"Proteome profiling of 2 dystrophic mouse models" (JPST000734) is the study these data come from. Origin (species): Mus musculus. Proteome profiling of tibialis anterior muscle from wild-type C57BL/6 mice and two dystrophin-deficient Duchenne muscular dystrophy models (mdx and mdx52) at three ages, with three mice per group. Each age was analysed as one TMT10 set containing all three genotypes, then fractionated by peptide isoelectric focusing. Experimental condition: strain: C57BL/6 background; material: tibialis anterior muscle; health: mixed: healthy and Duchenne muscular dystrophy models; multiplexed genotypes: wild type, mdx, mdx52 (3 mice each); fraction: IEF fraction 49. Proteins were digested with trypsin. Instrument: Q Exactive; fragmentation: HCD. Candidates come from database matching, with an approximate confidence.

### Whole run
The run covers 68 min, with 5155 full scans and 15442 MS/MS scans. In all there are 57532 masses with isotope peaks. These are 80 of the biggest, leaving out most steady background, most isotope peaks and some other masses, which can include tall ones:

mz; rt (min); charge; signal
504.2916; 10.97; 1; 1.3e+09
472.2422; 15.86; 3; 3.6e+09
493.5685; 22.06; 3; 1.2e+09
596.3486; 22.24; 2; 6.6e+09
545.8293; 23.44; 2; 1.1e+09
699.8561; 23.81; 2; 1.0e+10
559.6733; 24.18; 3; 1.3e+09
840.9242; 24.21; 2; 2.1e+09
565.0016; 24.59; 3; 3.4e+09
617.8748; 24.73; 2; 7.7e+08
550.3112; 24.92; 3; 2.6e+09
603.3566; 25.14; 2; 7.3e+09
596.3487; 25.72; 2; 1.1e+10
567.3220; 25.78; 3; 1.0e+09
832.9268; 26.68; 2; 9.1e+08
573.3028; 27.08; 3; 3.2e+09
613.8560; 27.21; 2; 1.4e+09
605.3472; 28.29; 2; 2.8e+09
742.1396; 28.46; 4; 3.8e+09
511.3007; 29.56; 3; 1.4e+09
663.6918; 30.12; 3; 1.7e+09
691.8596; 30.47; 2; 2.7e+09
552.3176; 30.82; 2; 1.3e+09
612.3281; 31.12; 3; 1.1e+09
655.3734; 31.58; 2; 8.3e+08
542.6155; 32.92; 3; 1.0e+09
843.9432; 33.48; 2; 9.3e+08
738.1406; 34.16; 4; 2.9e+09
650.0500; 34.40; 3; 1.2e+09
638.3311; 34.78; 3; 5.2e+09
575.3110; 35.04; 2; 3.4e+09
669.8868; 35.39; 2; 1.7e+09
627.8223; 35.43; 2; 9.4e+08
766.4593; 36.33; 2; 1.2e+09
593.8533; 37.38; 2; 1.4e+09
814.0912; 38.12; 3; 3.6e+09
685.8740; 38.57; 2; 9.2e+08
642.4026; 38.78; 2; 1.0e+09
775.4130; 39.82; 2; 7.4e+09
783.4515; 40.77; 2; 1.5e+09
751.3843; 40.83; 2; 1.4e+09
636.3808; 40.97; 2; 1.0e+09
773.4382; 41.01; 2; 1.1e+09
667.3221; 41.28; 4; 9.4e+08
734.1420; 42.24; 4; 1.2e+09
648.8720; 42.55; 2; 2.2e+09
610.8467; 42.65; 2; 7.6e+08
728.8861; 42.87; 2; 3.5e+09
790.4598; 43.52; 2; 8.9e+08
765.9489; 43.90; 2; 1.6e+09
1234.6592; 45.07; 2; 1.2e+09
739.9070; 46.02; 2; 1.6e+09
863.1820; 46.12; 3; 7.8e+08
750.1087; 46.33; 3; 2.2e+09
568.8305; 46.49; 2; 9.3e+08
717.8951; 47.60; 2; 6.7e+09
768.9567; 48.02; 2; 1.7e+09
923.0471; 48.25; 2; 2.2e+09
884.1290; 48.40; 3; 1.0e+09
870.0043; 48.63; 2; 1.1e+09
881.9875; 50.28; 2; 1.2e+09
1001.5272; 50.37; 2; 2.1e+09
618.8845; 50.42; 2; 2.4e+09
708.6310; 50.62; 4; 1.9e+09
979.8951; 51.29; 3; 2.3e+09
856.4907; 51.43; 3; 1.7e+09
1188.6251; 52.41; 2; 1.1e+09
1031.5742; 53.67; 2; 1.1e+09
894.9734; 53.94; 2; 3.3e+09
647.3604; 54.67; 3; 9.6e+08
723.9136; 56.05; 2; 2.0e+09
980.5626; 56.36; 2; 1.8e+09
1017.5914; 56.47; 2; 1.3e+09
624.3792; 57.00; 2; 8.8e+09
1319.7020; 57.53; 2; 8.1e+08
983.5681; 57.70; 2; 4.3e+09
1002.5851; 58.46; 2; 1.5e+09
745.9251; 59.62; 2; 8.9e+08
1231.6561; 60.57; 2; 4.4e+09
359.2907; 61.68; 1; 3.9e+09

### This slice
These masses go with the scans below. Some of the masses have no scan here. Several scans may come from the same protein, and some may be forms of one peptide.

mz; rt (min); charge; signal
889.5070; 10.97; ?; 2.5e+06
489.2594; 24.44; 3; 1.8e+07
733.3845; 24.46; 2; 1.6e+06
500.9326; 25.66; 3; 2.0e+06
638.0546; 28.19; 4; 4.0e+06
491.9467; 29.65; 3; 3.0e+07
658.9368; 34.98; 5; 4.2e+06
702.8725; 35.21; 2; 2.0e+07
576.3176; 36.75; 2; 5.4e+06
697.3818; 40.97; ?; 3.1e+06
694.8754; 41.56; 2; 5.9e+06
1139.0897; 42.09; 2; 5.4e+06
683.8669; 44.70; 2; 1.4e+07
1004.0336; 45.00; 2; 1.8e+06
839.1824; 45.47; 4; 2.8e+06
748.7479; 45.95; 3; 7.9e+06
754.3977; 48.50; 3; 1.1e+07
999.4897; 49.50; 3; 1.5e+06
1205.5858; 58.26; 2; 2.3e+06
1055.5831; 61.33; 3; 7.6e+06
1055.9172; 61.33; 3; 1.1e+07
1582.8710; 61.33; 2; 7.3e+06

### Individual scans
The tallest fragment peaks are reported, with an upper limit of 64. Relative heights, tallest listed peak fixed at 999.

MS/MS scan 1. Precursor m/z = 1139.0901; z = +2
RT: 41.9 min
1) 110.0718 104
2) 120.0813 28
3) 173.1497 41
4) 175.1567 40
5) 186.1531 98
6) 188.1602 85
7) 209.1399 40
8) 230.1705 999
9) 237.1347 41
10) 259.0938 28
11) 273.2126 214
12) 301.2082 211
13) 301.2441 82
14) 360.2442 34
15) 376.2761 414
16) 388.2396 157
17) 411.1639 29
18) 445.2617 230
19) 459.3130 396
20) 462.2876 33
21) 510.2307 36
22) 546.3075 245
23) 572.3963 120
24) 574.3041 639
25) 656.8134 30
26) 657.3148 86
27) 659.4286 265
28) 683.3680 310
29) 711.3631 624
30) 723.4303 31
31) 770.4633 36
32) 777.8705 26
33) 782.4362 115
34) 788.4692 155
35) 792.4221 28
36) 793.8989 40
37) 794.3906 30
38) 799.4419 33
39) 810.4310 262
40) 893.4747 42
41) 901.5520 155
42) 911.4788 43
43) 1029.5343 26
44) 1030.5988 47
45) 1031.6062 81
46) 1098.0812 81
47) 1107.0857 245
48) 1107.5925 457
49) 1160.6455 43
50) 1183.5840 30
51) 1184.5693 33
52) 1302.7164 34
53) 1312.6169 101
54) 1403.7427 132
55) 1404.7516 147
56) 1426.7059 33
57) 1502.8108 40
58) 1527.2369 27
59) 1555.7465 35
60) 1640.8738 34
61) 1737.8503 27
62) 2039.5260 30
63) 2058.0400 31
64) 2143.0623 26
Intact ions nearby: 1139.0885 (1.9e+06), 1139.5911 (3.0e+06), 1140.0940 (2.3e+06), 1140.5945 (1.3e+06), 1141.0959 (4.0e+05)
Peptide call: [+229.1629]-ASGEHVTE[+14.0157]EEIESLM[+15.9949]K[+229.1629]
P(correct): 0.45
Alternatives: [+229.1629]-ASGEHVTEE[+14.0157]EIESLM[+15.9949]K[+229.1629] (0.40); none of these (0.15)
Fragment annotation (best match): 376.2761 = y(1) | 723.4303 = y(4) | 301.2082 = b(1) | 388.2396 = b(2) | 445.2617 = b(3) | 574.3041 = b(4) | 711.3631 = b(5) | 810.4310 = b(6) | 911.4788 = b(7) | 1183.5840 = b(9) | 1312.6169 = b(10) | 656.8134 = b(10)++ | 459.3130 = y(2)-CH4SO | 572.3963 = y(3)-CH4SO | 659.4286 = y(4)-CH4SO | 788.4692 = y(5)-CH4SO | 901.5520 = y(6)-CH4SO | 1030.5988 = y(7)-CH4SO | 1403.7427 = y(10)-CH4SO | 1502.8108 = y(11)-CH4SO | 792.4221 = b(6)-H2O | 893.4747 = b(7)-H2O | 273.2126 = a(1) | 360.2442 = a(2) | 546.3075 = a(4) | 683.3680 = a(5) | 782.4362 = a(6) | 1107.0857 = prec-CH4SO++ | 411.1639 = int. SGEH | 110.0718 = imm H | 230.1705 = tag ion | 1107.5925 = prec-CH4SO++ M+1 | 1404.7516 = y(10)-CH4SO M+1

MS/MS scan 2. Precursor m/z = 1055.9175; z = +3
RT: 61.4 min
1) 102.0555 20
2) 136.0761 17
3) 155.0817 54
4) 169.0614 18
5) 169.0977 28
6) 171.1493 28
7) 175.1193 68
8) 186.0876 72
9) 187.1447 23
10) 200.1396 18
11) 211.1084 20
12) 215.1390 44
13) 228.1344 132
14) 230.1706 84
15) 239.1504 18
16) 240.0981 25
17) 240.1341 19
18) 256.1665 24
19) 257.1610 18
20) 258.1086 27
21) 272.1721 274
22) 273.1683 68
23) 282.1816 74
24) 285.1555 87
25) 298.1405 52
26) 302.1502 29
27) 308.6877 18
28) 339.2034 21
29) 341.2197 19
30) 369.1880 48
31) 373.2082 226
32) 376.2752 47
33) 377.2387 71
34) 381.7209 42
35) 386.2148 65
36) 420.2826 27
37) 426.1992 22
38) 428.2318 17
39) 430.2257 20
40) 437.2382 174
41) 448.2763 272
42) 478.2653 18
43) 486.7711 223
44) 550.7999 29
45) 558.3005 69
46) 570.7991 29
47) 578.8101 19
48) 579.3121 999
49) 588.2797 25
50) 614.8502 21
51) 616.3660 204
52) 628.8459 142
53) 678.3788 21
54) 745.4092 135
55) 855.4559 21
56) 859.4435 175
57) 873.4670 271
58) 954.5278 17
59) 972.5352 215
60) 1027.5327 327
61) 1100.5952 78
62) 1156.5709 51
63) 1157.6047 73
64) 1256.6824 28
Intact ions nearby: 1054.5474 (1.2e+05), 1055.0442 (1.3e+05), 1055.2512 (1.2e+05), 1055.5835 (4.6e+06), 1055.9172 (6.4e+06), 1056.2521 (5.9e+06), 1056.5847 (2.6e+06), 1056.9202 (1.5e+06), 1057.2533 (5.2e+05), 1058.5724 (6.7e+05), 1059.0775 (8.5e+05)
Peptide call: [+229.1629]-FAPAEQVQGVVVTLLNLEPAPGFTANPR with an M+1 precursor
P(correct): 0.98
Fragment annotation: 175.1193 = y(1) | 272.1721 = y(2) | 386.2148 = y(3) | 558.3005 = y(5) | 859.4435 = y(8) | 430.2257 = y(8)++ | 1027.5327 = y(10) | 1156.5709 = y(11) | 377.2387 = b(1) | 448.2763 = b(2) | 616.3660 = b(4) | 745.4092 = b(5) | 873.4670 = b(6) | 972.5352 = b(7) | 1100.5952 = b(8) | 1256.6824 = b(10) | 369.1880 = y(3)-NH3 | 855.4559 = b(6)-H2O | 954.5278 = b(7)-H2O | 420.2826 = a(2) | 155.0817 = int. PG | 169.0977 = int. AP | 186.0876 = int. QG | 187.1447 = int. TL-CO | 200.1396 = int. QV-CO | 215.1390 = int. TL | 228.1344 = int. QV | 240.0981 = int. EQ-H2O | 240.1341 = int. APA | 256.1665 = int. GVV | 258.1086 = int. EQ | 285.1555 = int. VQG | 298.1405 = int. PAE | 302.1502 = int. PGF | 341.2197 = int. LLN | 426.1992 = int. PAEQ | 588.2797 = int. PGFTAN | 102.0555 = imm E | 230.1706 = tag ion

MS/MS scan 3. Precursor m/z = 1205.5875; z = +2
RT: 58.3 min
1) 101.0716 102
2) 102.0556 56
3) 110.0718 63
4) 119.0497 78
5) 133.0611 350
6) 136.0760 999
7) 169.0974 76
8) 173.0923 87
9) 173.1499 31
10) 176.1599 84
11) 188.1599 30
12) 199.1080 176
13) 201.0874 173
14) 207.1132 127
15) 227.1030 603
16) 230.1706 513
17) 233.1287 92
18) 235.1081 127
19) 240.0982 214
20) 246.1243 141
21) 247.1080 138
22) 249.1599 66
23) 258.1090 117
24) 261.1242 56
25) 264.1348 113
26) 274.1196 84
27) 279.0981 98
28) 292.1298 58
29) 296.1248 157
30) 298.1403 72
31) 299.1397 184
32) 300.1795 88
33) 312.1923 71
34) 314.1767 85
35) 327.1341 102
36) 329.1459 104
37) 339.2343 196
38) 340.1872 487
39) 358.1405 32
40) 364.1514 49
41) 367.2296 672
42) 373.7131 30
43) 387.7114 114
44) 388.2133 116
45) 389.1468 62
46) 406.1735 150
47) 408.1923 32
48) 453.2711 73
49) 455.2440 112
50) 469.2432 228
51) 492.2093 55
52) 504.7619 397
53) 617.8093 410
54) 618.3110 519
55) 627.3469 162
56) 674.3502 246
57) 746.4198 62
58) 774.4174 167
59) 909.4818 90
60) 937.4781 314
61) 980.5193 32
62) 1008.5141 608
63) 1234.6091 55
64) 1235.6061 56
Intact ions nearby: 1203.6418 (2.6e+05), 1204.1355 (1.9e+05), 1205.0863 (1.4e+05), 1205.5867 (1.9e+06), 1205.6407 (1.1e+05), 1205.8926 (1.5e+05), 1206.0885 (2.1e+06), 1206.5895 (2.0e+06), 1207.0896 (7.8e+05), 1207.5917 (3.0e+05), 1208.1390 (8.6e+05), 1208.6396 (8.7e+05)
Peptide call: [+229.1629]-HPYFYAPELLYYAEQYN
P(correct): 0.99
Fragment annotation: 133.0611 = y(1) | 296.1248 = y(2) | 367.2296 = b(1) | 627.3469 = b(3) | 774.4174 = b(4) | 937.4781 = b(5) | 1008.5141 = b(6) | 1234.6091 = b(8) | 617.8093 = b(8)++ | 674.3502 = b(9)++ | 279.0981 = y(2)-NH3 | 406.1735 = y(3)-H2O | 339.2343 = a(1) | 746.4198 = a(4) | 909.4818 = a(5) | 980.5193 = a(6) | 169.0974 = int. AP | 173.0923 = int. AE-CO | 199.1080 = int. PE-CO | 201.0874 = int. AE | 207.1132 = int. YA-CO | 227.1030 = int. PE | 233.1287 = int. PY-CO | 235.1081 = int. YA | 240.0982 = int. EQ-H2O | 258.1090 = int. EQ | 261.1242 = int. PY | 264.1348 = int. QY-CO | 292.1298 = int. QY | 298.1403 = int. APE | 299.1397 = int. YY-CO | 327.1341 = int. YY | 329.1459 = int. AEQ | 340.1872 = int. PEL | 364.1514 = int. YAE | 408.1923 = int. PYF | 453.2711 = int. PELL | 492.2093 = int. YAEQ | 101.0716 = imm Q | 102.0556 = imm E | 110.0718 = imm H | 136.0760 = imm Y | 230.1706 = tag ion | 618.3110 = b(8)++ M+1 | 1235.6061 = b(8) M+1

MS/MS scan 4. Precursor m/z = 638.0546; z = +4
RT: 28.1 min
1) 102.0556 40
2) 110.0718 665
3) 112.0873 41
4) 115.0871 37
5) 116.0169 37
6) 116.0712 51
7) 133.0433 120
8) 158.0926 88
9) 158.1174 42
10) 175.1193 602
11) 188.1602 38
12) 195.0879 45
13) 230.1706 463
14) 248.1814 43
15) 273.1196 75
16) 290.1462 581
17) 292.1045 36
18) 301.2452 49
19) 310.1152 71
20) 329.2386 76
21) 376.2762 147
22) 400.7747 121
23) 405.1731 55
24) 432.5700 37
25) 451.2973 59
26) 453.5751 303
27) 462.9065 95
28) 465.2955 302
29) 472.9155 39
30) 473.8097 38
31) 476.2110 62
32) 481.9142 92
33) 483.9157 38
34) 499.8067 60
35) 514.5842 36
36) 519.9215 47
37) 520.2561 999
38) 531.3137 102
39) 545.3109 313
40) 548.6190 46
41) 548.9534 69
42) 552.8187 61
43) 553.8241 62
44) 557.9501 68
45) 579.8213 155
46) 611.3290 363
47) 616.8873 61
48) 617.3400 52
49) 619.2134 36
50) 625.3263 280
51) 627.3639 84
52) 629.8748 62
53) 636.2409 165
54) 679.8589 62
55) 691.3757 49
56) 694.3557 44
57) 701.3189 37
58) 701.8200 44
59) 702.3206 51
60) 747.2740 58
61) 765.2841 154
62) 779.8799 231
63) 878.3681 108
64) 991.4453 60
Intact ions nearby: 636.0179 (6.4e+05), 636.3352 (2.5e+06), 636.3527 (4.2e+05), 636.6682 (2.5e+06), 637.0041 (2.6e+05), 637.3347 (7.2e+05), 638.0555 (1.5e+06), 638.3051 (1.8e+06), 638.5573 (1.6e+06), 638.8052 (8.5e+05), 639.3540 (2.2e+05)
Peptide call: [+229.1629]-VNK[+229.1629]EC[+57.0215]C[+57.0215]HGDLLEC[+57.0215]ADDR
P(correct): 0.99
Fragment annotation: 175.1193 = y(1) | 290.1462 = y(2) | 405.1731 = y(3) | 476.2110 = y(4) | 636.2409 = y(5) | 765.2841 = y(6) | 878.3681 = y(7) | 991.4453 = y(8) | 329.2386 = b(1) | 400.7747 = b(3)++ | 465.2955 = b(4)++ | 545.3109 = b(5)++ | 625.3263 = b(6)++ | 462.9065 = b(7)+++ | 481.9142 = b(8)+++ | 779.8799 = b(9)++ | 520.2561 = b(9)+++ | 557.9501 = b(10)+++ | 158.0926 = y(1)-NH3 | 273.1196 = y(2)-NH3 | 619.2134 = y(5)-NH3 | 747.2740 = y(6)-H2O | 301.2452 = a(1) | 195.0879 = int. HG | 310.1152 = int. HGD | 102.0556 = imm E | 110.0718 = imm H | 112.0873 = imm R-NH3 | 133.0433 = imm C(cam) | 230.1706 = tag ion

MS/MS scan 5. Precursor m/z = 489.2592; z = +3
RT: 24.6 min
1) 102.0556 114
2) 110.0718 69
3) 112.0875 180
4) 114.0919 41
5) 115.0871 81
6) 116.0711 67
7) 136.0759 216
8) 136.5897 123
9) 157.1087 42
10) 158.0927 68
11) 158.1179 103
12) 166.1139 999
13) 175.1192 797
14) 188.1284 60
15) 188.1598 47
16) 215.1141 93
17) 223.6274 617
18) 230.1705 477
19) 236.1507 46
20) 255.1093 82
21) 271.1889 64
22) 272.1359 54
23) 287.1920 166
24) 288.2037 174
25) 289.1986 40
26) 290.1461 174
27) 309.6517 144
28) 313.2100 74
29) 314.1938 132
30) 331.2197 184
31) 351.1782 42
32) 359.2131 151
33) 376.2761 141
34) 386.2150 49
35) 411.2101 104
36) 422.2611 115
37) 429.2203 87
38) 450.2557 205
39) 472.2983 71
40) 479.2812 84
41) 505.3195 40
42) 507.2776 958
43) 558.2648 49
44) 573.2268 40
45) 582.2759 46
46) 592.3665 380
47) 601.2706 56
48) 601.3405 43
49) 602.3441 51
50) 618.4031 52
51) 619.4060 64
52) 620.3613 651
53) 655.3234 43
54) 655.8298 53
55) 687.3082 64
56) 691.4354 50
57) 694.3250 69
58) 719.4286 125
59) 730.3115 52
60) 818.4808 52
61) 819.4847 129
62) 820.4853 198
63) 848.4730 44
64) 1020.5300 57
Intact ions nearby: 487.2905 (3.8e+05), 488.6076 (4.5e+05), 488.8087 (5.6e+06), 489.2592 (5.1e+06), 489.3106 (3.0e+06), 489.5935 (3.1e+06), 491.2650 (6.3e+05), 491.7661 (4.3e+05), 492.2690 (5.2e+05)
Peptide call: [+229.1629]-GYGLVEGDDRR
P(correct): 0.99
Fragment annotation: 175.1192 = y(1) | 331.2197 = y(2) | 166.1139 = y(2)++ | 223.6274 = y(3)++ | 309.6517 = y(5)++ | 287.1920 = b(1) | 450.2557 = b(2) | 507.2776 = b(3) | 620.3613 = b(4) | 719.4286 = b(5) | 848.4730 = b(6) | 1020.5300 = b(8) | 157.1087 = y(1)-H2O | 158.0927 = y(1)-NH3 | 313.2100 = y(2)-H2O | 314.1938 = y(2)-NH3 | 429.2203 = y(3)-NH3 | 215.1141 = y(3)-NH3++ | 272.1359 = y(4)-H2O++ | 601.2706 = y(5)-NH3 | 730.3115 = y(6)-NH3 | 422.2611 = a(2) | 479.2812 = a(3) | 592.3665 = a(4) | 691.4354 = a(5) | 102.0556 = imm E | 112.0875 = imm R-NH3 | 136.0759 = imm Y | 230.1705 = tag ion

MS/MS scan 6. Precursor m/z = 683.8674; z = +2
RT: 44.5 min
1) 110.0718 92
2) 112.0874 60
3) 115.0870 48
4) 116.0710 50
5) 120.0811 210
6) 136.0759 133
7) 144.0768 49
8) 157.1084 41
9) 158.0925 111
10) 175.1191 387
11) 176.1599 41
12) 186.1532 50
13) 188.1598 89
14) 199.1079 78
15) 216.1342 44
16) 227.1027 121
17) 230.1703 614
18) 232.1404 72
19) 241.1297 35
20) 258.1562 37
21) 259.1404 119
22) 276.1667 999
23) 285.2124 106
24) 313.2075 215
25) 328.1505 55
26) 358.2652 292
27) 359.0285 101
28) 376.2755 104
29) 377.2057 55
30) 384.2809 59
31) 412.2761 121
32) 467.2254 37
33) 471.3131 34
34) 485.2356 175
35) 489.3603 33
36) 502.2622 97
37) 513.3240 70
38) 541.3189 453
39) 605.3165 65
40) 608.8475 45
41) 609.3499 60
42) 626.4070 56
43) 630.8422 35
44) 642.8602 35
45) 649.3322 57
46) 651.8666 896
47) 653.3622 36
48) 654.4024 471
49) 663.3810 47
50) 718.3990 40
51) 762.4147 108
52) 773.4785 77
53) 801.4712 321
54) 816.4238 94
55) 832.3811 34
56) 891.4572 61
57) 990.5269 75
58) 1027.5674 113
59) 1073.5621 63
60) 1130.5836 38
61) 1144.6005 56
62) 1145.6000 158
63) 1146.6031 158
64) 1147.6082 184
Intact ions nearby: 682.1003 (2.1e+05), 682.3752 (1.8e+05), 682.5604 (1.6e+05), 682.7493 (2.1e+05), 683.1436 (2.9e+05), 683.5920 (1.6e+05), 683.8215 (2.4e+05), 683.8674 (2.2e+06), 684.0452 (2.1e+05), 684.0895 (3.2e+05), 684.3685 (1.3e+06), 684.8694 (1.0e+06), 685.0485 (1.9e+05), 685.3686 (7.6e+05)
Peptide call: [+229.1629]-M[+15.9949]VELFPETR
P(correct): 0.99
Fragment annotation: 175.1191 = y(1) | 276.1667 = y(2) | 502.2622 = y(4) | 649.3322 = y(5) | 762.4147 = y(6) | 891.4572 = y(7) | 990.5269 = y(8) | 377.2057 = b(1) | 605.3165 = b(3) | 718.3990 = b(4) | 157.1084 = y(1)-H2O | 158.0925 = y(1)-NH3 | 258.1562 = y(2)-H2O | 259.1404 = y(2)-NH3 | 485.2356 = y(4)-NH3 | 412.2761 = b(2)-CH4SO | 541.3189 = b(3)-CH4SO | 654.4024 = b(4)-CH4SO | 801.4712 = b(5)-CH4SO | 1027.5674 = b(7)-CH4SO | 1073.5621 = b(7)-H2O | 651.8666 = prec-CH4SO++ | 328.1505 = int. PET | 112.0874 = imm R-NH3 | 120.0811 = imm F | 230.1703 = tag ion

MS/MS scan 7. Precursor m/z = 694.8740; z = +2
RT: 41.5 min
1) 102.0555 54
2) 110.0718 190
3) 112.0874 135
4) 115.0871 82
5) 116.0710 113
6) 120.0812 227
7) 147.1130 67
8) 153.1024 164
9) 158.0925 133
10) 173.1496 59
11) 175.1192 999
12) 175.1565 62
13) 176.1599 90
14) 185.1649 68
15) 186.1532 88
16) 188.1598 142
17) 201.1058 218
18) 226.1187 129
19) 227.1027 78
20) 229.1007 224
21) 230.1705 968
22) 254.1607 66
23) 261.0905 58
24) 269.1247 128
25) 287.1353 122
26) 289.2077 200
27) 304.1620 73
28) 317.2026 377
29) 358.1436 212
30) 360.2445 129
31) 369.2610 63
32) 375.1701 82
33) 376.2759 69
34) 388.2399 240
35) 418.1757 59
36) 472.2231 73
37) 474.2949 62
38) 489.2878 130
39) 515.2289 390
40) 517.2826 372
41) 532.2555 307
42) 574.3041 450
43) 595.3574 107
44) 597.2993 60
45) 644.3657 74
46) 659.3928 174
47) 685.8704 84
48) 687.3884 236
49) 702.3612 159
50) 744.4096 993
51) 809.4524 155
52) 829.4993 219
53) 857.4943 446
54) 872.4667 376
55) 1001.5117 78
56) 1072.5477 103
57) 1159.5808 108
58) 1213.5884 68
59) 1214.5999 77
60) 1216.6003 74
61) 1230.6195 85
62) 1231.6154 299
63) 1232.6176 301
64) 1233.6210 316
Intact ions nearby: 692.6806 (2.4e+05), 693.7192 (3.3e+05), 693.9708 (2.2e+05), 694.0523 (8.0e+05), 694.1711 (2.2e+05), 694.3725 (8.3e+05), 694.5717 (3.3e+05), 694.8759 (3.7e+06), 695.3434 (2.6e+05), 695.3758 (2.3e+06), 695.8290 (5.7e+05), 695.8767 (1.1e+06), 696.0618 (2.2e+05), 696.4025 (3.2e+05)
Peptide call: [+229.1629]-SAEGIGLPMER
P(correct): 0.99
Fragment annotation: 175.1192 = y(1) | 304.1620 = y(2) | 532.2555 = y(4) | 702.3612 = y(6) | 872.4667 = y(8) | 1001.5117 = y(9) | 1072.5477 = y(10) | 317.2026 = b(1) | 388.2399 = b(2) | 517.2826 = b(3) | 574.3041 = b(4) | 687.3884 = b(5) | 744.4096 = b(6) | 857.4943 = b(7) | 158.0925 = y(1)-NH3 | 287.1353 = y(2)-NH3 | 418.1757 = y(3)-NH3 | 515.2289 = y(4)-NH3 | 289.2077 = a(1) | 360.2445 = a(2) | 489.2878 = a(3) | 659.3928 = a(5) | 829.4993 = a(7) | 685.8704 = prec-H2O++ | 201.1058 = int. PM-CO | 229.1007 = int. PM | 261.0905 = int. ME | 358.1436 = int. PME | 102.0555 = imm E | 112.0874 = imm R-NH3 | 230.1705 = tag ion

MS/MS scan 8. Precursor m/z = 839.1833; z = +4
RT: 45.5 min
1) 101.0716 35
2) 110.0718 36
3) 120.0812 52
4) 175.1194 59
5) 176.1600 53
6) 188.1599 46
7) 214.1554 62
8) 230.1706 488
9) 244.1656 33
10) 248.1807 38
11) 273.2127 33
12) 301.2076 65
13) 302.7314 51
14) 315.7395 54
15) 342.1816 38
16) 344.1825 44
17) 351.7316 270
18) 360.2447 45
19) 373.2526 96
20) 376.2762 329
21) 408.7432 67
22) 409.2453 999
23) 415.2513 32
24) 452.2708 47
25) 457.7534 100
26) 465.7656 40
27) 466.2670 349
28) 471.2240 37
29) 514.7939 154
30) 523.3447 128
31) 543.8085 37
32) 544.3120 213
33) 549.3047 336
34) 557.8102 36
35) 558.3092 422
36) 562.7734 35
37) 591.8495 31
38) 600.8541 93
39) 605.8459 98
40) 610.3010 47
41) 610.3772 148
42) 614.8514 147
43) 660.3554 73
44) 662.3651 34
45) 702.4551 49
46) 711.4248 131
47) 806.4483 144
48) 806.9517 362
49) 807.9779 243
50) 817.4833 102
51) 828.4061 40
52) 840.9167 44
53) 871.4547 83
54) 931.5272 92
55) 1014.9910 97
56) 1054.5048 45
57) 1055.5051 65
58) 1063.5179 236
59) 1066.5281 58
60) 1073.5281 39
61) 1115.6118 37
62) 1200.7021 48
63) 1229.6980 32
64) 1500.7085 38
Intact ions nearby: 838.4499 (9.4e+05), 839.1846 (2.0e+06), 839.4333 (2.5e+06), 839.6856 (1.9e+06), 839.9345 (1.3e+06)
Peptide call: [+229.1629]-K[+229.1629]DDNPSLPPFERPEAEAMC[+57.0215]TSFK[+229.1629]
P(correct): 0.99
Fragment annotation: 376.2762 = y(1) | 523.3447 = y(2) | 610.3772 = y(3) | 711.4248 = y(4) | 871.4547 = y(5) | 1073.5281 = y(7) | 828.4061 = y(12)++ | 1014.9910 = y(15)++ | 1063.5179 = y(16)++ | 702.4551 = b(2) | 351.7316 = b(2)++ | 817.4833 = b(3) | 409.2453 = b(3)++ | 931.5272 = b(4) | 466.2670 = b(4)++ | 514.7939 = b(5)++ | 1115.6118 = b(6) | 558.3092 = b(6)++ | 614.8514 = b(7)++ | 1054.5048 = y(16)-H2O++ | 457.7534 = b(4)-NH3++ | 549.3047 = b(6)-H2O++ | 605.8459 = b(7)-H2O++ | 342.1816 = int. PPF | 471.2240 = int. PPFE | 120.0812 = imm F | 230.1706 = tag ion

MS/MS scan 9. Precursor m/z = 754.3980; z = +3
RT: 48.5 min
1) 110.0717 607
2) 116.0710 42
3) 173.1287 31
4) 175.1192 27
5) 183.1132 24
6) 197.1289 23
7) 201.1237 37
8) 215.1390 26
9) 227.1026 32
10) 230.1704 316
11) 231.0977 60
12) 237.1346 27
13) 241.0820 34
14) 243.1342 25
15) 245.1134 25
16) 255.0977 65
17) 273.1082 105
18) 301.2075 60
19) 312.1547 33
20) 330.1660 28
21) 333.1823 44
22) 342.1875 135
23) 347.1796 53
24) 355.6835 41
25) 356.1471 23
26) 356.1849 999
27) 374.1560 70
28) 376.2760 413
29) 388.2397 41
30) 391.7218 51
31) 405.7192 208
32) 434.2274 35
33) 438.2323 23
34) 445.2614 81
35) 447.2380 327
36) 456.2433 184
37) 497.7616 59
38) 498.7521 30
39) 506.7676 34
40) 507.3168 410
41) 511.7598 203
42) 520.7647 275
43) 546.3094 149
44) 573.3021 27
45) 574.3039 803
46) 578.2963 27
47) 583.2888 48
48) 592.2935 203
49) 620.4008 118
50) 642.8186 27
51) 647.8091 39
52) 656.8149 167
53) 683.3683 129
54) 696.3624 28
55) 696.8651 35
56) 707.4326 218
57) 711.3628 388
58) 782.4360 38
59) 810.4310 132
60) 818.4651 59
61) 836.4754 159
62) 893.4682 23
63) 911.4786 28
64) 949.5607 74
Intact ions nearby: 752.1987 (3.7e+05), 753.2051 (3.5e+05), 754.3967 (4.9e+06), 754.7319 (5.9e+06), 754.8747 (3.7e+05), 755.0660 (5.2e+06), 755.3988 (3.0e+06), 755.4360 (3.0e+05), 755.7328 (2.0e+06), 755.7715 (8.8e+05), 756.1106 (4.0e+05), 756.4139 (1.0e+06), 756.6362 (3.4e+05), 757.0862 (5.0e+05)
Peptide call: [+229.1629]-ASGEHVTEE[+14.0157]EIESLMK[+229.1629]
P(correct): 0.75
Alternatives: [+229.1629]-ASGEHVTE[+14.0157]EEIESLMK[+229.1629] (0.05); [+229.1629]-ASGEHVTEEE[+14.0157]IESLMK[+229.1629] (0.05)
Fragment annotation (best match): 376.2760 = y(1) | 507.3168 = y(2) | 620.4008 = y(3) | 707.4326 = y(4) | 836.4754 = y(5) | 949.5607 = y(6) | 301.2075 = b(1) | 388.2397 = b(2) | 445.2614 = b(3) | 574.3039 = b(4) | 711.3628 = b(5) | 356.1849 = b(5)++ | 810.4310 = b(6) | 405.7192 = b(6)++ | 911.4786 = b(7) | 456.2433 = b(7)++ | 520.7647 = b(8)++ | 592.2935 = b(9)++ | 656.8149 = b(10)++ | 818.4651 = y(5)-H2O | 347.1796 = b(5)-H2O++ | 893.4682 = b(7)-H2O | 447.2380 = b(7)-H2O++ | 511.7598 = b(8)-H2O++ | 583.2888 = b(9)-H2O++ | 647.8091 = b(10)-H2O++ | 546.3094 = a(4) | 683.3683 = a(5) | 782.4360 = a(6) | 173.1287 = int. VT-CO | 183.1132 = int. VT-H2O | 201.1237 = int. VT | 215.1390 = int. EI-CO | 231.0977 = int. TE | 237.1346 = int. HV | 243.1342 = int. EI | 245.1134 = int. EE[+14.0157]-CO | 255.0977 = int. EE[+14.0157]-H2O | 273.1082 = int. EE[+14.0157] | 312.1547 = int. VTE-H2O | 330.1660 = int. VTE | 356.1471 = int. TEE[+14.0157]-H2O | 374.1560 = int. TEE[+14.0157] | 110.0717 = imm H | 230.1704 = tag ion

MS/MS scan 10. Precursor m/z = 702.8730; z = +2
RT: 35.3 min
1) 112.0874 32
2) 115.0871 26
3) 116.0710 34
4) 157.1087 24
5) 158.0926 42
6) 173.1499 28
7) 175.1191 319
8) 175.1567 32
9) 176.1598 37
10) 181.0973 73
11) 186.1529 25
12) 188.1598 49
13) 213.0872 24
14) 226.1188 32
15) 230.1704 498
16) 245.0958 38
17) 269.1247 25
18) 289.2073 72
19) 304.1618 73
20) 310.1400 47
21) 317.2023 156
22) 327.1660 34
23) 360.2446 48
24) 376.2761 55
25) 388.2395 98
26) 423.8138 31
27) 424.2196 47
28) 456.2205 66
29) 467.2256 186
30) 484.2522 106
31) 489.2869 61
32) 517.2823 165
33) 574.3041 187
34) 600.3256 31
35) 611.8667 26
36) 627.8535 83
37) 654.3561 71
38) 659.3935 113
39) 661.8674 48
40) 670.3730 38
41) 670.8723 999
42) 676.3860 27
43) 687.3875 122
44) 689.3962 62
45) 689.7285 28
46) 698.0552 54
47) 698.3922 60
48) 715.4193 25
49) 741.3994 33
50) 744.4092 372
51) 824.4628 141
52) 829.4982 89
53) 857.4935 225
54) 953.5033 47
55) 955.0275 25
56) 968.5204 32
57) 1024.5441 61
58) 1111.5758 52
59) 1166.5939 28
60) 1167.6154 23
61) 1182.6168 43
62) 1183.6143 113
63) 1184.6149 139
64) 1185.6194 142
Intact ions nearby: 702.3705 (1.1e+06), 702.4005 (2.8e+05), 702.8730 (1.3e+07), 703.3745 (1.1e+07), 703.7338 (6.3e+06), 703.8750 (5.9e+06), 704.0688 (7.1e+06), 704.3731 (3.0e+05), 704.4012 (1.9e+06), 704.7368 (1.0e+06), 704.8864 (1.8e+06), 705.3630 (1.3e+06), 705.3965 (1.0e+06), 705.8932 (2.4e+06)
Against scan 7, the neutral mass is about 16.00 Da heavier. Recurring here: that scan's b(2), b(3), b(4), b(5), b(6), b(7), y(1) and y(2).
Peptide call: [+229.1629]-SAEGIGLPM[+15.9949]ER
P(correct): 0.99
Fragment annotation: 175.1191 = y(1) | 304.1618 = y(2) | 317.2023 = b(1) | 388.2395 = b(2) | 517.2823 = b(3) | 574.3041 = b(4) | 687.3875 = b(5) | 744.4092 = b(6) | 857.4935 = b(7) | 157.1087 = y(1)-H2O | 158.0926 = y(1)-NH3 | 484.2522 = y(4)-CH4SO | 654.3561 = y(6)-CH4SO | 824.4628 = y(8)-CH4SO | 953.5033 = y(9)-CH4SO | 1024.5441 = y(10)-CH4SO | 289.2073 = a(1) | 360.2446 = a(2) | 489.2869 = a(3) | 659.3935 = a(5) | 829.4982 = a(7) | 670.8723 = prec-CH4SO++ | 112.0874 = imm R-NH3 | 230.1704 = tag ion

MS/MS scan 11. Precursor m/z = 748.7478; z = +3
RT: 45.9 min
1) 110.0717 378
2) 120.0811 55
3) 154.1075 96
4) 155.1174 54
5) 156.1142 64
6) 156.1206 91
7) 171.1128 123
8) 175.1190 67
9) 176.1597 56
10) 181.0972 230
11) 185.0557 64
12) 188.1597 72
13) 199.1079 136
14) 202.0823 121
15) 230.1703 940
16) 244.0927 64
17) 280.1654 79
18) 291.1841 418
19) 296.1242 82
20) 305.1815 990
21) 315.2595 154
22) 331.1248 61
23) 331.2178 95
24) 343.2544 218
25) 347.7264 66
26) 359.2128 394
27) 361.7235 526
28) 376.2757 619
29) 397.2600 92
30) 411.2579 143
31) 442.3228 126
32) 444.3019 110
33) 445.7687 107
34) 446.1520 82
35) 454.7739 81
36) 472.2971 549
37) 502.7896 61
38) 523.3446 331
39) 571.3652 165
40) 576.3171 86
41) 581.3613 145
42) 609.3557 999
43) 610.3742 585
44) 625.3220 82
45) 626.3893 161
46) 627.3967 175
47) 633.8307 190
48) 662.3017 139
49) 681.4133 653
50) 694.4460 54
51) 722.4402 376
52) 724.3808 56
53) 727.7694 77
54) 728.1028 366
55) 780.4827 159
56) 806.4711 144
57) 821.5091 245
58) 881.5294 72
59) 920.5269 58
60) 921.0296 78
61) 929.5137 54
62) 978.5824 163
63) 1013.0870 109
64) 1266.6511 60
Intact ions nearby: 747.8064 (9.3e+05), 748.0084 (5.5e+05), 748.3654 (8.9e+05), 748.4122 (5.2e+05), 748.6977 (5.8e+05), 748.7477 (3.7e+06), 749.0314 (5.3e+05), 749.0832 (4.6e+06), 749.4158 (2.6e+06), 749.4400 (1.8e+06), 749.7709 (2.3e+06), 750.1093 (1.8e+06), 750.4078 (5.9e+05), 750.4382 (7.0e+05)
Peptide call: [+229.1629]-EIHLVSNEDPTVASFK[+229.1629]
P(correct): 0.99
Fragment annotation: 376.2757 = y(1) | 523.3446 = y(2) | 610.3742 = y(3) | 681.4133 = y(4) | 780.4827 = y(5) | 881.5294 = y(6) | 978.5824 = y(7) | 359.2128 = b(1) | 472.2971 = b(2) | 609.3557 = b(3) | 305.1815 = b(3)++ | 722.4402 = b(4) | 361.7235 = b(4)++ | 821.5091 = b(5) | 411.2579 = b(5)++ | 454.7739 = b(6)++ | 576.3171 = b(8)++ | 1266.6511 = b(9) | 633.8307 = b(9)++ | 445.7687 = b(6)-H2O++ | 502.7896 = b(7)-H2O++ | 625.3220 = b(9)-NH3++ | 331.2178 = a(1) | 444.3019 = a(2) | 581.3613 = a(3) | 694.4460 = a(4) | 171.1128 = int. VA | 181.0972 = int. PT-H2O | 199.1079 = int. PT | 202.0823 = int. SN | 244.0927 = int. NE | 331.1248 = int. SNE | 446.1520 = int. SNED | 110.0717 = imm H | 120.0811 = imm F | 230.1703 = tag ion

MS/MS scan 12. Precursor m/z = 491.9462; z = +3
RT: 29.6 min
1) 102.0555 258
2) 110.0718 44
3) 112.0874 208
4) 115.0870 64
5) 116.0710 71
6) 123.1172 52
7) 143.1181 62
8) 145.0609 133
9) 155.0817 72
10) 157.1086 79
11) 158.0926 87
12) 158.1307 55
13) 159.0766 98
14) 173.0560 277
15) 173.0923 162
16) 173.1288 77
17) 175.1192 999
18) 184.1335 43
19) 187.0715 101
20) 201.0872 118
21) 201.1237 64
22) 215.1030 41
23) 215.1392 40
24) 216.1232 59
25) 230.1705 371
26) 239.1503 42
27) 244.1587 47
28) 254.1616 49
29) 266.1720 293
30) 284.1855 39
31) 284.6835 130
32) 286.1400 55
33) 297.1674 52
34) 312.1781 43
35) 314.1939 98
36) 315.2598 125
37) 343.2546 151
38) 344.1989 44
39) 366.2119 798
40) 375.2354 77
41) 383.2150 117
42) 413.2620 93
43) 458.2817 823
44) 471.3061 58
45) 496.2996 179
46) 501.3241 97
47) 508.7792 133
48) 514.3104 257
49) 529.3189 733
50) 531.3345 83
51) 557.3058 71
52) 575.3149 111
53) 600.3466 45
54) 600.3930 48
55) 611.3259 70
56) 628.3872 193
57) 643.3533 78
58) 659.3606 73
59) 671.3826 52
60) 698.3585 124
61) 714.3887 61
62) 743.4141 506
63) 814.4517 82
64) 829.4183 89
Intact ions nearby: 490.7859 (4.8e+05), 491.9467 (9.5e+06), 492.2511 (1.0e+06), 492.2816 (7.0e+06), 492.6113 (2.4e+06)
Peptide call: [+229.1629]-IDAVDAETVRR
P(correct): 0.99
Fragment annotation: 175.1192 = y(1) | 531.3345 = y(4) | 266.1720 = y(4)++ | 366.2119 = y(6)++ | 508.7792 = y(9)++ | 343.2546 = b(1) | 458.2817 = b(2) | 529.3189 = b(3) | 628.3872 = b(4) | 743.4141 = b(5) | 814.4517 = b(6) | 157.1086 = y(1)-H2O | 158.0926 = y(1)-NH3 | 314.1939 = y(2)-NH3 | 413.2620 = y(3)-NH3 | 514.3104 = y(4)-NH3 | 643.3533 = y(5)-NH3 | 714.3887 = y(6)-NH3 | 829.4183 = y(7)-NH3 | 315.2598 = a(1) | 501.3241 = a(3) | 600.3930 = a(4) | 159.0766 = int. DA-CO | 173.0923 = int. AE-CO | 173.1288 = int. TV-CO | 187.0715 = int. DA | 201.0872 = int. AE | 201.1237 = int. TV | 215.1030 = int. VD | 286.1400 = int. DAV | 102.0555 = imm E | 112.0874 = imm R-NH3 | 230.1705 = tag ion

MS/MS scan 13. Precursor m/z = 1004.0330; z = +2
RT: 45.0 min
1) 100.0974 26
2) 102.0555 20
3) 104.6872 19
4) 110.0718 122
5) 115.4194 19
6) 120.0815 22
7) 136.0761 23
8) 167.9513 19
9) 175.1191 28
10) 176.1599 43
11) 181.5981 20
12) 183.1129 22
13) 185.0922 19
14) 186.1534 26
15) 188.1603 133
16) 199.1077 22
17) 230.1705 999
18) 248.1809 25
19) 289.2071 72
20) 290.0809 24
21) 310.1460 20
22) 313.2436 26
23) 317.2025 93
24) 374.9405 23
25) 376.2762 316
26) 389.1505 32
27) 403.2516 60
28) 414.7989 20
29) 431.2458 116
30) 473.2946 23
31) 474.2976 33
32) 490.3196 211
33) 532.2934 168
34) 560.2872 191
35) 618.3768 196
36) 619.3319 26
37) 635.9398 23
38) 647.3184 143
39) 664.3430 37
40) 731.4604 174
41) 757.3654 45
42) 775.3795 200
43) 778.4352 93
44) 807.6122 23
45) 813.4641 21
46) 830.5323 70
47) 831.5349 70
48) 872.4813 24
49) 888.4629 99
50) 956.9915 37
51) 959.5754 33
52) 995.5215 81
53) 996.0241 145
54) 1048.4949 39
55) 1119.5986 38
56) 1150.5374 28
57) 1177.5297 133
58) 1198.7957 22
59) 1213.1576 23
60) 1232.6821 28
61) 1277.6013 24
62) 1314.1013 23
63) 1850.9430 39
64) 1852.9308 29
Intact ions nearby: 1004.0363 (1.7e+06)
Peptide call: [+229.1629]-SNESQLC[+57.0215]EVLQNK[+229.1629]
P(correct): 0.99
Fragment annotation: 376.2762 = y(1) | 490.3196 = y(2) | 618.3768 = y(3) | 731.4604 = y(4) | 830.5323 = y(5) | 959.5754 = y(6) | 1119.5986 = y(7) | 1232.6821 = y(8) | 317.2025 = b(1) | 431.2458 = b(2) | 560.2872 = b(3) | 647.3184 = b(4) | 775.3795 = b(5) | 888.4629 = b(6) | 1048.4949 = b(7) | 1177.5297 = b(8) | 473.2946 = y(2)-NH3 | 757.3654 = b(5)-H2O | 289.2071 = a(1) | 403.2516 = a(2) | 532.2934 = a(3) | 995.5215 = prec-NH3++ | 290.0809 = int. C[+57.0215]E | 389.1505 = int. C[+57.0215]EV | 102.0555 = imm E | 230.1705 = tag ion | 831.5349 = y(5) M+1 | 996.0241 = prec-NH3++ M+1

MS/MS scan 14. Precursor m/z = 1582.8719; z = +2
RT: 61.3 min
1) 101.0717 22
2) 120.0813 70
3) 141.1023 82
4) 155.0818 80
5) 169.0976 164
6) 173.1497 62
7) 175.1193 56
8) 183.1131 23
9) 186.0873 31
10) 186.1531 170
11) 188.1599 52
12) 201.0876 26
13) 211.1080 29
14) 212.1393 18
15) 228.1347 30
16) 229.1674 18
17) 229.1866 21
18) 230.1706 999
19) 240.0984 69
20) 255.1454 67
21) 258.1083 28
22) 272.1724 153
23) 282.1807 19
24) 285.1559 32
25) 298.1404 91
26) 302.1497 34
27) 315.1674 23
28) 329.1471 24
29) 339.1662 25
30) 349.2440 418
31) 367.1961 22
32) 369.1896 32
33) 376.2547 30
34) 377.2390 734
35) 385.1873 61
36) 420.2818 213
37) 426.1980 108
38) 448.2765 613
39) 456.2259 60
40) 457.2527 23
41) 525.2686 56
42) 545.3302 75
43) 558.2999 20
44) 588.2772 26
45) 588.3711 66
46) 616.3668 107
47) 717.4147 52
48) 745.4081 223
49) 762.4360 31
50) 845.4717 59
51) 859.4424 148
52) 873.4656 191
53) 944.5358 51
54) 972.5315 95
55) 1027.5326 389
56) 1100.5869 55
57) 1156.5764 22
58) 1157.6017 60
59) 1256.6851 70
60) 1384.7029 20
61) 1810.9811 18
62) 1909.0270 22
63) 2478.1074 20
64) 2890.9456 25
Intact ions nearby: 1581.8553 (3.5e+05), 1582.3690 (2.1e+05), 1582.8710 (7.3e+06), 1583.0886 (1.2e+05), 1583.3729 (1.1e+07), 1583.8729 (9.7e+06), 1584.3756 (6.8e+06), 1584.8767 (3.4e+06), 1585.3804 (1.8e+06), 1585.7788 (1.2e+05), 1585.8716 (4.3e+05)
Peptide call: [+229.1629]-FAPAEQVQGVVVTLLNLEPAPGFTANPR
P(correct): 0.99
Fragment annotation: 175.1193 = y(1) | 272.1724 = y(2) | 457.2527 = y(4) | 558.2999 = y(5) | 859.4424 = y(8) | 1027.5326 = y(10) | 1156.5764 = y(11) | 377.2390 = b(1) | 448.2765 = b(2) | 545.3302 = b(3) | 616.3668 = b(4) | 745.4081 = b(5) | 873.4656 = b(6) | 972.5315 = b(7) | 1100.5869 = b(8) | 1256.6851 = b(10) | 255.1454 = y(2)-NH3 | 369.1896 = y(3)-NH3 | 349.2440 = a(1) | 420.2818 = a(2) | 588.3711 = a(4) | 717.4147 = a(5) | 845.4717 = a(6) | 944.5358 = a(7) | 141.1023 = int. AP-CO | 155.0818 = int. PG | 169.0976 = int. AP | 186.0873 = int. QG | 201.0876 = int. AE | 228.1347 = int. QV | 240.0984 = int. EQ-H2O | 258.1083 = int. EQ | 285.1559 = int. VQG | 298.1404 = int. PAE | 302.1497 = int. PGF | 329.1471 = int. AEQ | 426.1980 = int. PAEQ | 525.2686 = int. PAEQV | 588.2772 = int. PGFTAN | 101.0717 = imm Q | 120.0813 = imm F | 230.1706 = tag ion

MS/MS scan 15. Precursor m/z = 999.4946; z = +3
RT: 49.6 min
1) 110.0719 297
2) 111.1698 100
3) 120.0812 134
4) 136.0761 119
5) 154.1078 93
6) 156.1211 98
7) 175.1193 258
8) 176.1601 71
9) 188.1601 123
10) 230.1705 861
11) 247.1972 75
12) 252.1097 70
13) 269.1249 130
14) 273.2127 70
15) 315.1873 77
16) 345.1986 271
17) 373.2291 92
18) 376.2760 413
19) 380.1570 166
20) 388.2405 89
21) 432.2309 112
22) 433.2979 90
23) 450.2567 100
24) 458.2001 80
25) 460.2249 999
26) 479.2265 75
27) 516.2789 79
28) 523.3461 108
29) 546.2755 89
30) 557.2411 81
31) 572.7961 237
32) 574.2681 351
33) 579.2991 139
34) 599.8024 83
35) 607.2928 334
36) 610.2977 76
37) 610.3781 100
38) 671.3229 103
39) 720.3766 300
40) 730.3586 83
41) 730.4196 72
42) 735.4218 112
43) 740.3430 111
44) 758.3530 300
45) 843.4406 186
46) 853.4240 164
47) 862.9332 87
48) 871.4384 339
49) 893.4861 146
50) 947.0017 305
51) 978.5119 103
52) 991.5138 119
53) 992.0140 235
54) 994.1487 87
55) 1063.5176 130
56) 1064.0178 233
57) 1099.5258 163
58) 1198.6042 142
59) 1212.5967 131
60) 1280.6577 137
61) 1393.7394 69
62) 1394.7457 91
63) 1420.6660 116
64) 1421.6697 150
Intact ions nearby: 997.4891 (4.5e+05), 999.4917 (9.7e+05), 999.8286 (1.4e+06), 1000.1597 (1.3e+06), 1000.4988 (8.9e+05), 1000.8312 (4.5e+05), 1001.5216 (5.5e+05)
Against scan 8, the neutral mass is about 357.24 Da lighter. Recurring here: scan 8's y(1), y(2) and y(3). Moved by the same mass: scan 8's b(6) to 758.3530 (b(5) here).
Peptide call: [+229.1629]-DDNPSLPPFERPEAEAMC[+57.0215]TSFK[+229.1629]
P(correct): 0.99
Fragment annotation: 376.2760 = y(1) | 523.3461 = y(2) | 610.3781 = y(3) | 345.1986 = b(1) | 460.2249 = b(2) | 574.2681 = b(3) | 671.3229 = b(4) | 758.3530 = b(5) | 871.4384 = b(6) | 1063.5176 = b(17)++ | 557.2411 = b(3)-NH3 | 740.3430 = b(5)-H2O | 853.4240 = b(6)-H2O | 432.2309 = a(2) | 546.2755 = a(3) | 730.3586 = a(5) | 843.4406 = a(6) | 120.0812 = imm F | 230.1705 = tag ion | 1064.0178 = b(17)++ M+1

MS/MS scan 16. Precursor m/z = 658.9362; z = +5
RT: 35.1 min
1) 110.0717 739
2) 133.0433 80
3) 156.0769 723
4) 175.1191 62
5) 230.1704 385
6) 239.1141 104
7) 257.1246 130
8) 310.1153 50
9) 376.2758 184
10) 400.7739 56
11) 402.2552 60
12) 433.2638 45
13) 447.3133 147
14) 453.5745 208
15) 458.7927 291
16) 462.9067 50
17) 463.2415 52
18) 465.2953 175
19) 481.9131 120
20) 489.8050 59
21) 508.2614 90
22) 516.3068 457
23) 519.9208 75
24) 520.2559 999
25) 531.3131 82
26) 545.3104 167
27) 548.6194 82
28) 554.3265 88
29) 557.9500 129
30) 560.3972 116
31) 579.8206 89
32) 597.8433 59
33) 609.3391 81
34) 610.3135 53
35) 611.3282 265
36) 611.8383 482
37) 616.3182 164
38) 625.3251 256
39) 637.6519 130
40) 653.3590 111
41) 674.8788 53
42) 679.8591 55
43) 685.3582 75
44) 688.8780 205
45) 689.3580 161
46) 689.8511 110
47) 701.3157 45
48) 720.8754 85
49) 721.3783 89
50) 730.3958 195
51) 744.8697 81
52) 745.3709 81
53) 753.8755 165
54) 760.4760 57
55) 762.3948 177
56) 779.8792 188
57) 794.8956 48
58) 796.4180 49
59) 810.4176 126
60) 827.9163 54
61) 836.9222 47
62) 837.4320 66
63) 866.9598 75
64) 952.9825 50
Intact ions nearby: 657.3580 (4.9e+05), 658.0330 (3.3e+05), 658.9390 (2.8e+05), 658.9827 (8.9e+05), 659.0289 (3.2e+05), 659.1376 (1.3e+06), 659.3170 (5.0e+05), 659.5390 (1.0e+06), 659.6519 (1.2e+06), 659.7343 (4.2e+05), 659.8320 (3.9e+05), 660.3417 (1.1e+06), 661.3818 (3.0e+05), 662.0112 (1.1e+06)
Compared with scan 4, this peptide measures about 741.46 Da heavier. The peaks in common include that scan's b(4)++, b(5)++, b(6)++, b(7)+++, b(8)+++, b(9)++, b(9)+++ and b(10)+++.
Peptide call: [+229.1629]-VNK[+229.1629]EC[+57.0215]C[+57.0215]HGDLLEC[+57.0215]ADDRAELAK[+229.1629]
P(correct): 0.99
Fragment annotation: 376.2758 = y(1) | 447.3133 = y(2) | 560.3972 = y(3) | 760.4760 = y(5) | 458.7927 = y(6)++ | 516.3068 = y(7)++ | 609.3391 = y(9)++ | 689.3580 = y(10)++ | 753.8755 = y(11)++ | 810.4176 = y(12)++ | 866.9598 = y(13)++ | 952.9825 = y(15)++ | 400.7739 = b(3)++ | 465.2953 = b(4)++ | 545.3104 = b(5)++ | 625.3251 = b(6)++ | 462.9067 = b(7)+++ | 481.9131 = b(8)+++ | 779.8792 = b(9)++ | 520.2559 = b(9)+++ | 557.9500 = b(10)+++ | 744.8697 = y(11)-H2O++ | 616.3182 = b(6)-H2O++ | 827.9163 = b(10)-NH3++ | 310.1153 = int. HGD | 110.0717 = imm H | 133.0433 = imm C(cam) | 230.1704 = tag ion | 463.2415 = b(7)+++ M+1 | 745.3709 = y(11)-H2O++ M+1

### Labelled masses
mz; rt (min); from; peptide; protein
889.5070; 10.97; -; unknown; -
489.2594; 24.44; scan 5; [+229.1629]-GYGLVEGDDRR; Svil
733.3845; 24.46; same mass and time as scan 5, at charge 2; [+229.1629]-GYGLVEGDDRR; Svil
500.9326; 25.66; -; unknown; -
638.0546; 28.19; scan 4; [+229.1629]-VNK[+229.1629]EC[+57.0215]C[+57.0215]HGDLLEC[+57.0215]ADDR; Alb
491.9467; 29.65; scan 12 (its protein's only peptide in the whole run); [+229.1629]-IDAVDAETVRR; Pmpcb (rests on one peptide)
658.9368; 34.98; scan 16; [+229.1629]-VNK[+229.1629]EC[+57.0215]C[+57.0215]HGDLLEC[+57.0215]ADDRAELAK[+229.1629]; Alb
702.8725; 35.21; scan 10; [+229.1629]-SAEGIGLPM[+15.9949]ER; Svil
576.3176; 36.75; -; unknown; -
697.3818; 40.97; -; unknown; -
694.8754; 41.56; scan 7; [+229.1629]-SAEGIGLPMER; Svil
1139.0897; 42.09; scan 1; [+229.1629]-ASGEHVTE[+14.0157]EEIESLM[+15.9949]K[+229.1629] (site uncertain); Tnnc2
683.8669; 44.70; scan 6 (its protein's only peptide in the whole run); [+229.1629]-M[+15.9949]VELFPETR; Fbxo40 (rests on one peptide)
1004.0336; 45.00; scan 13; [+229.1629]-SNESQLC[+57.0215]EVLQNK[+229.1629]; Parp9
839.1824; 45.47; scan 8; [+229.1629]-K[+229.1629]DDNPSLPPFERPEAEAMC[+57.0215]TSFK[+229.1629]; Alb
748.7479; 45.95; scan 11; [+229.1629]-EIHLVSNEDPTVASFK[+229.1629]; Parp9
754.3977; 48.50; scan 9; [+229.1629]-ASGEHVTEE[+14.0157]EIESLMK[+229.1629] (site uncertain); Tnnc2
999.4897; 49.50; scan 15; [+229.1629]-DDNPSLPPFERPEAEAMC[+57.0215]TSFK[+229.1629]; Alb
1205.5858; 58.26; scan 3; [+229.1629]-HPYFYAPELLYYAEQYN; Alb
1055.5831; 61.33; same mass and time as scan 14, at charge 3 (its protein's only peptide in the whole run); [+229.1629]-FAPAEQVQGVVVTLLNLEPAPGFTANPR; Cilp2 (rests on one peptide)
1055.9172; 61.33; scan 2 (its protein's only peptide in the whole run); [+229.1629]-FAPAEQVQGVVVTLLNLEPAPGFTANPR with an M+1 precursor; Cilp2 (rests on one peptide)
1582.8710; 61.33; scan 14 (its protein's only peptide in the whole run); [+229.1629]-FAPAEQVQGVVVTLLNLEPAPGFTANPR; Cilp2 (rests on one peptide)

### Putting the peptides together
- Scans 3, 4, 8, 15 and 16: 5 peptides of Albumin (Alb, P07724). These scans cover residues 130-152, 170-186 and 265-286 of its 608 residues.
- Scans 5, 7 and 10: 2 peptides of Supervillin (Svil, Q8K4L3). These scans cover residues 581-591 and 1691-1701 of its 2170 residues.
- Scans 11 and 13: 2 peptides of Protein mono-ADP-ribosyltransferase PARP9 (Parp9, Q8CAS9). These scans cover residues 77-89 and 276-291 of its 866 residues.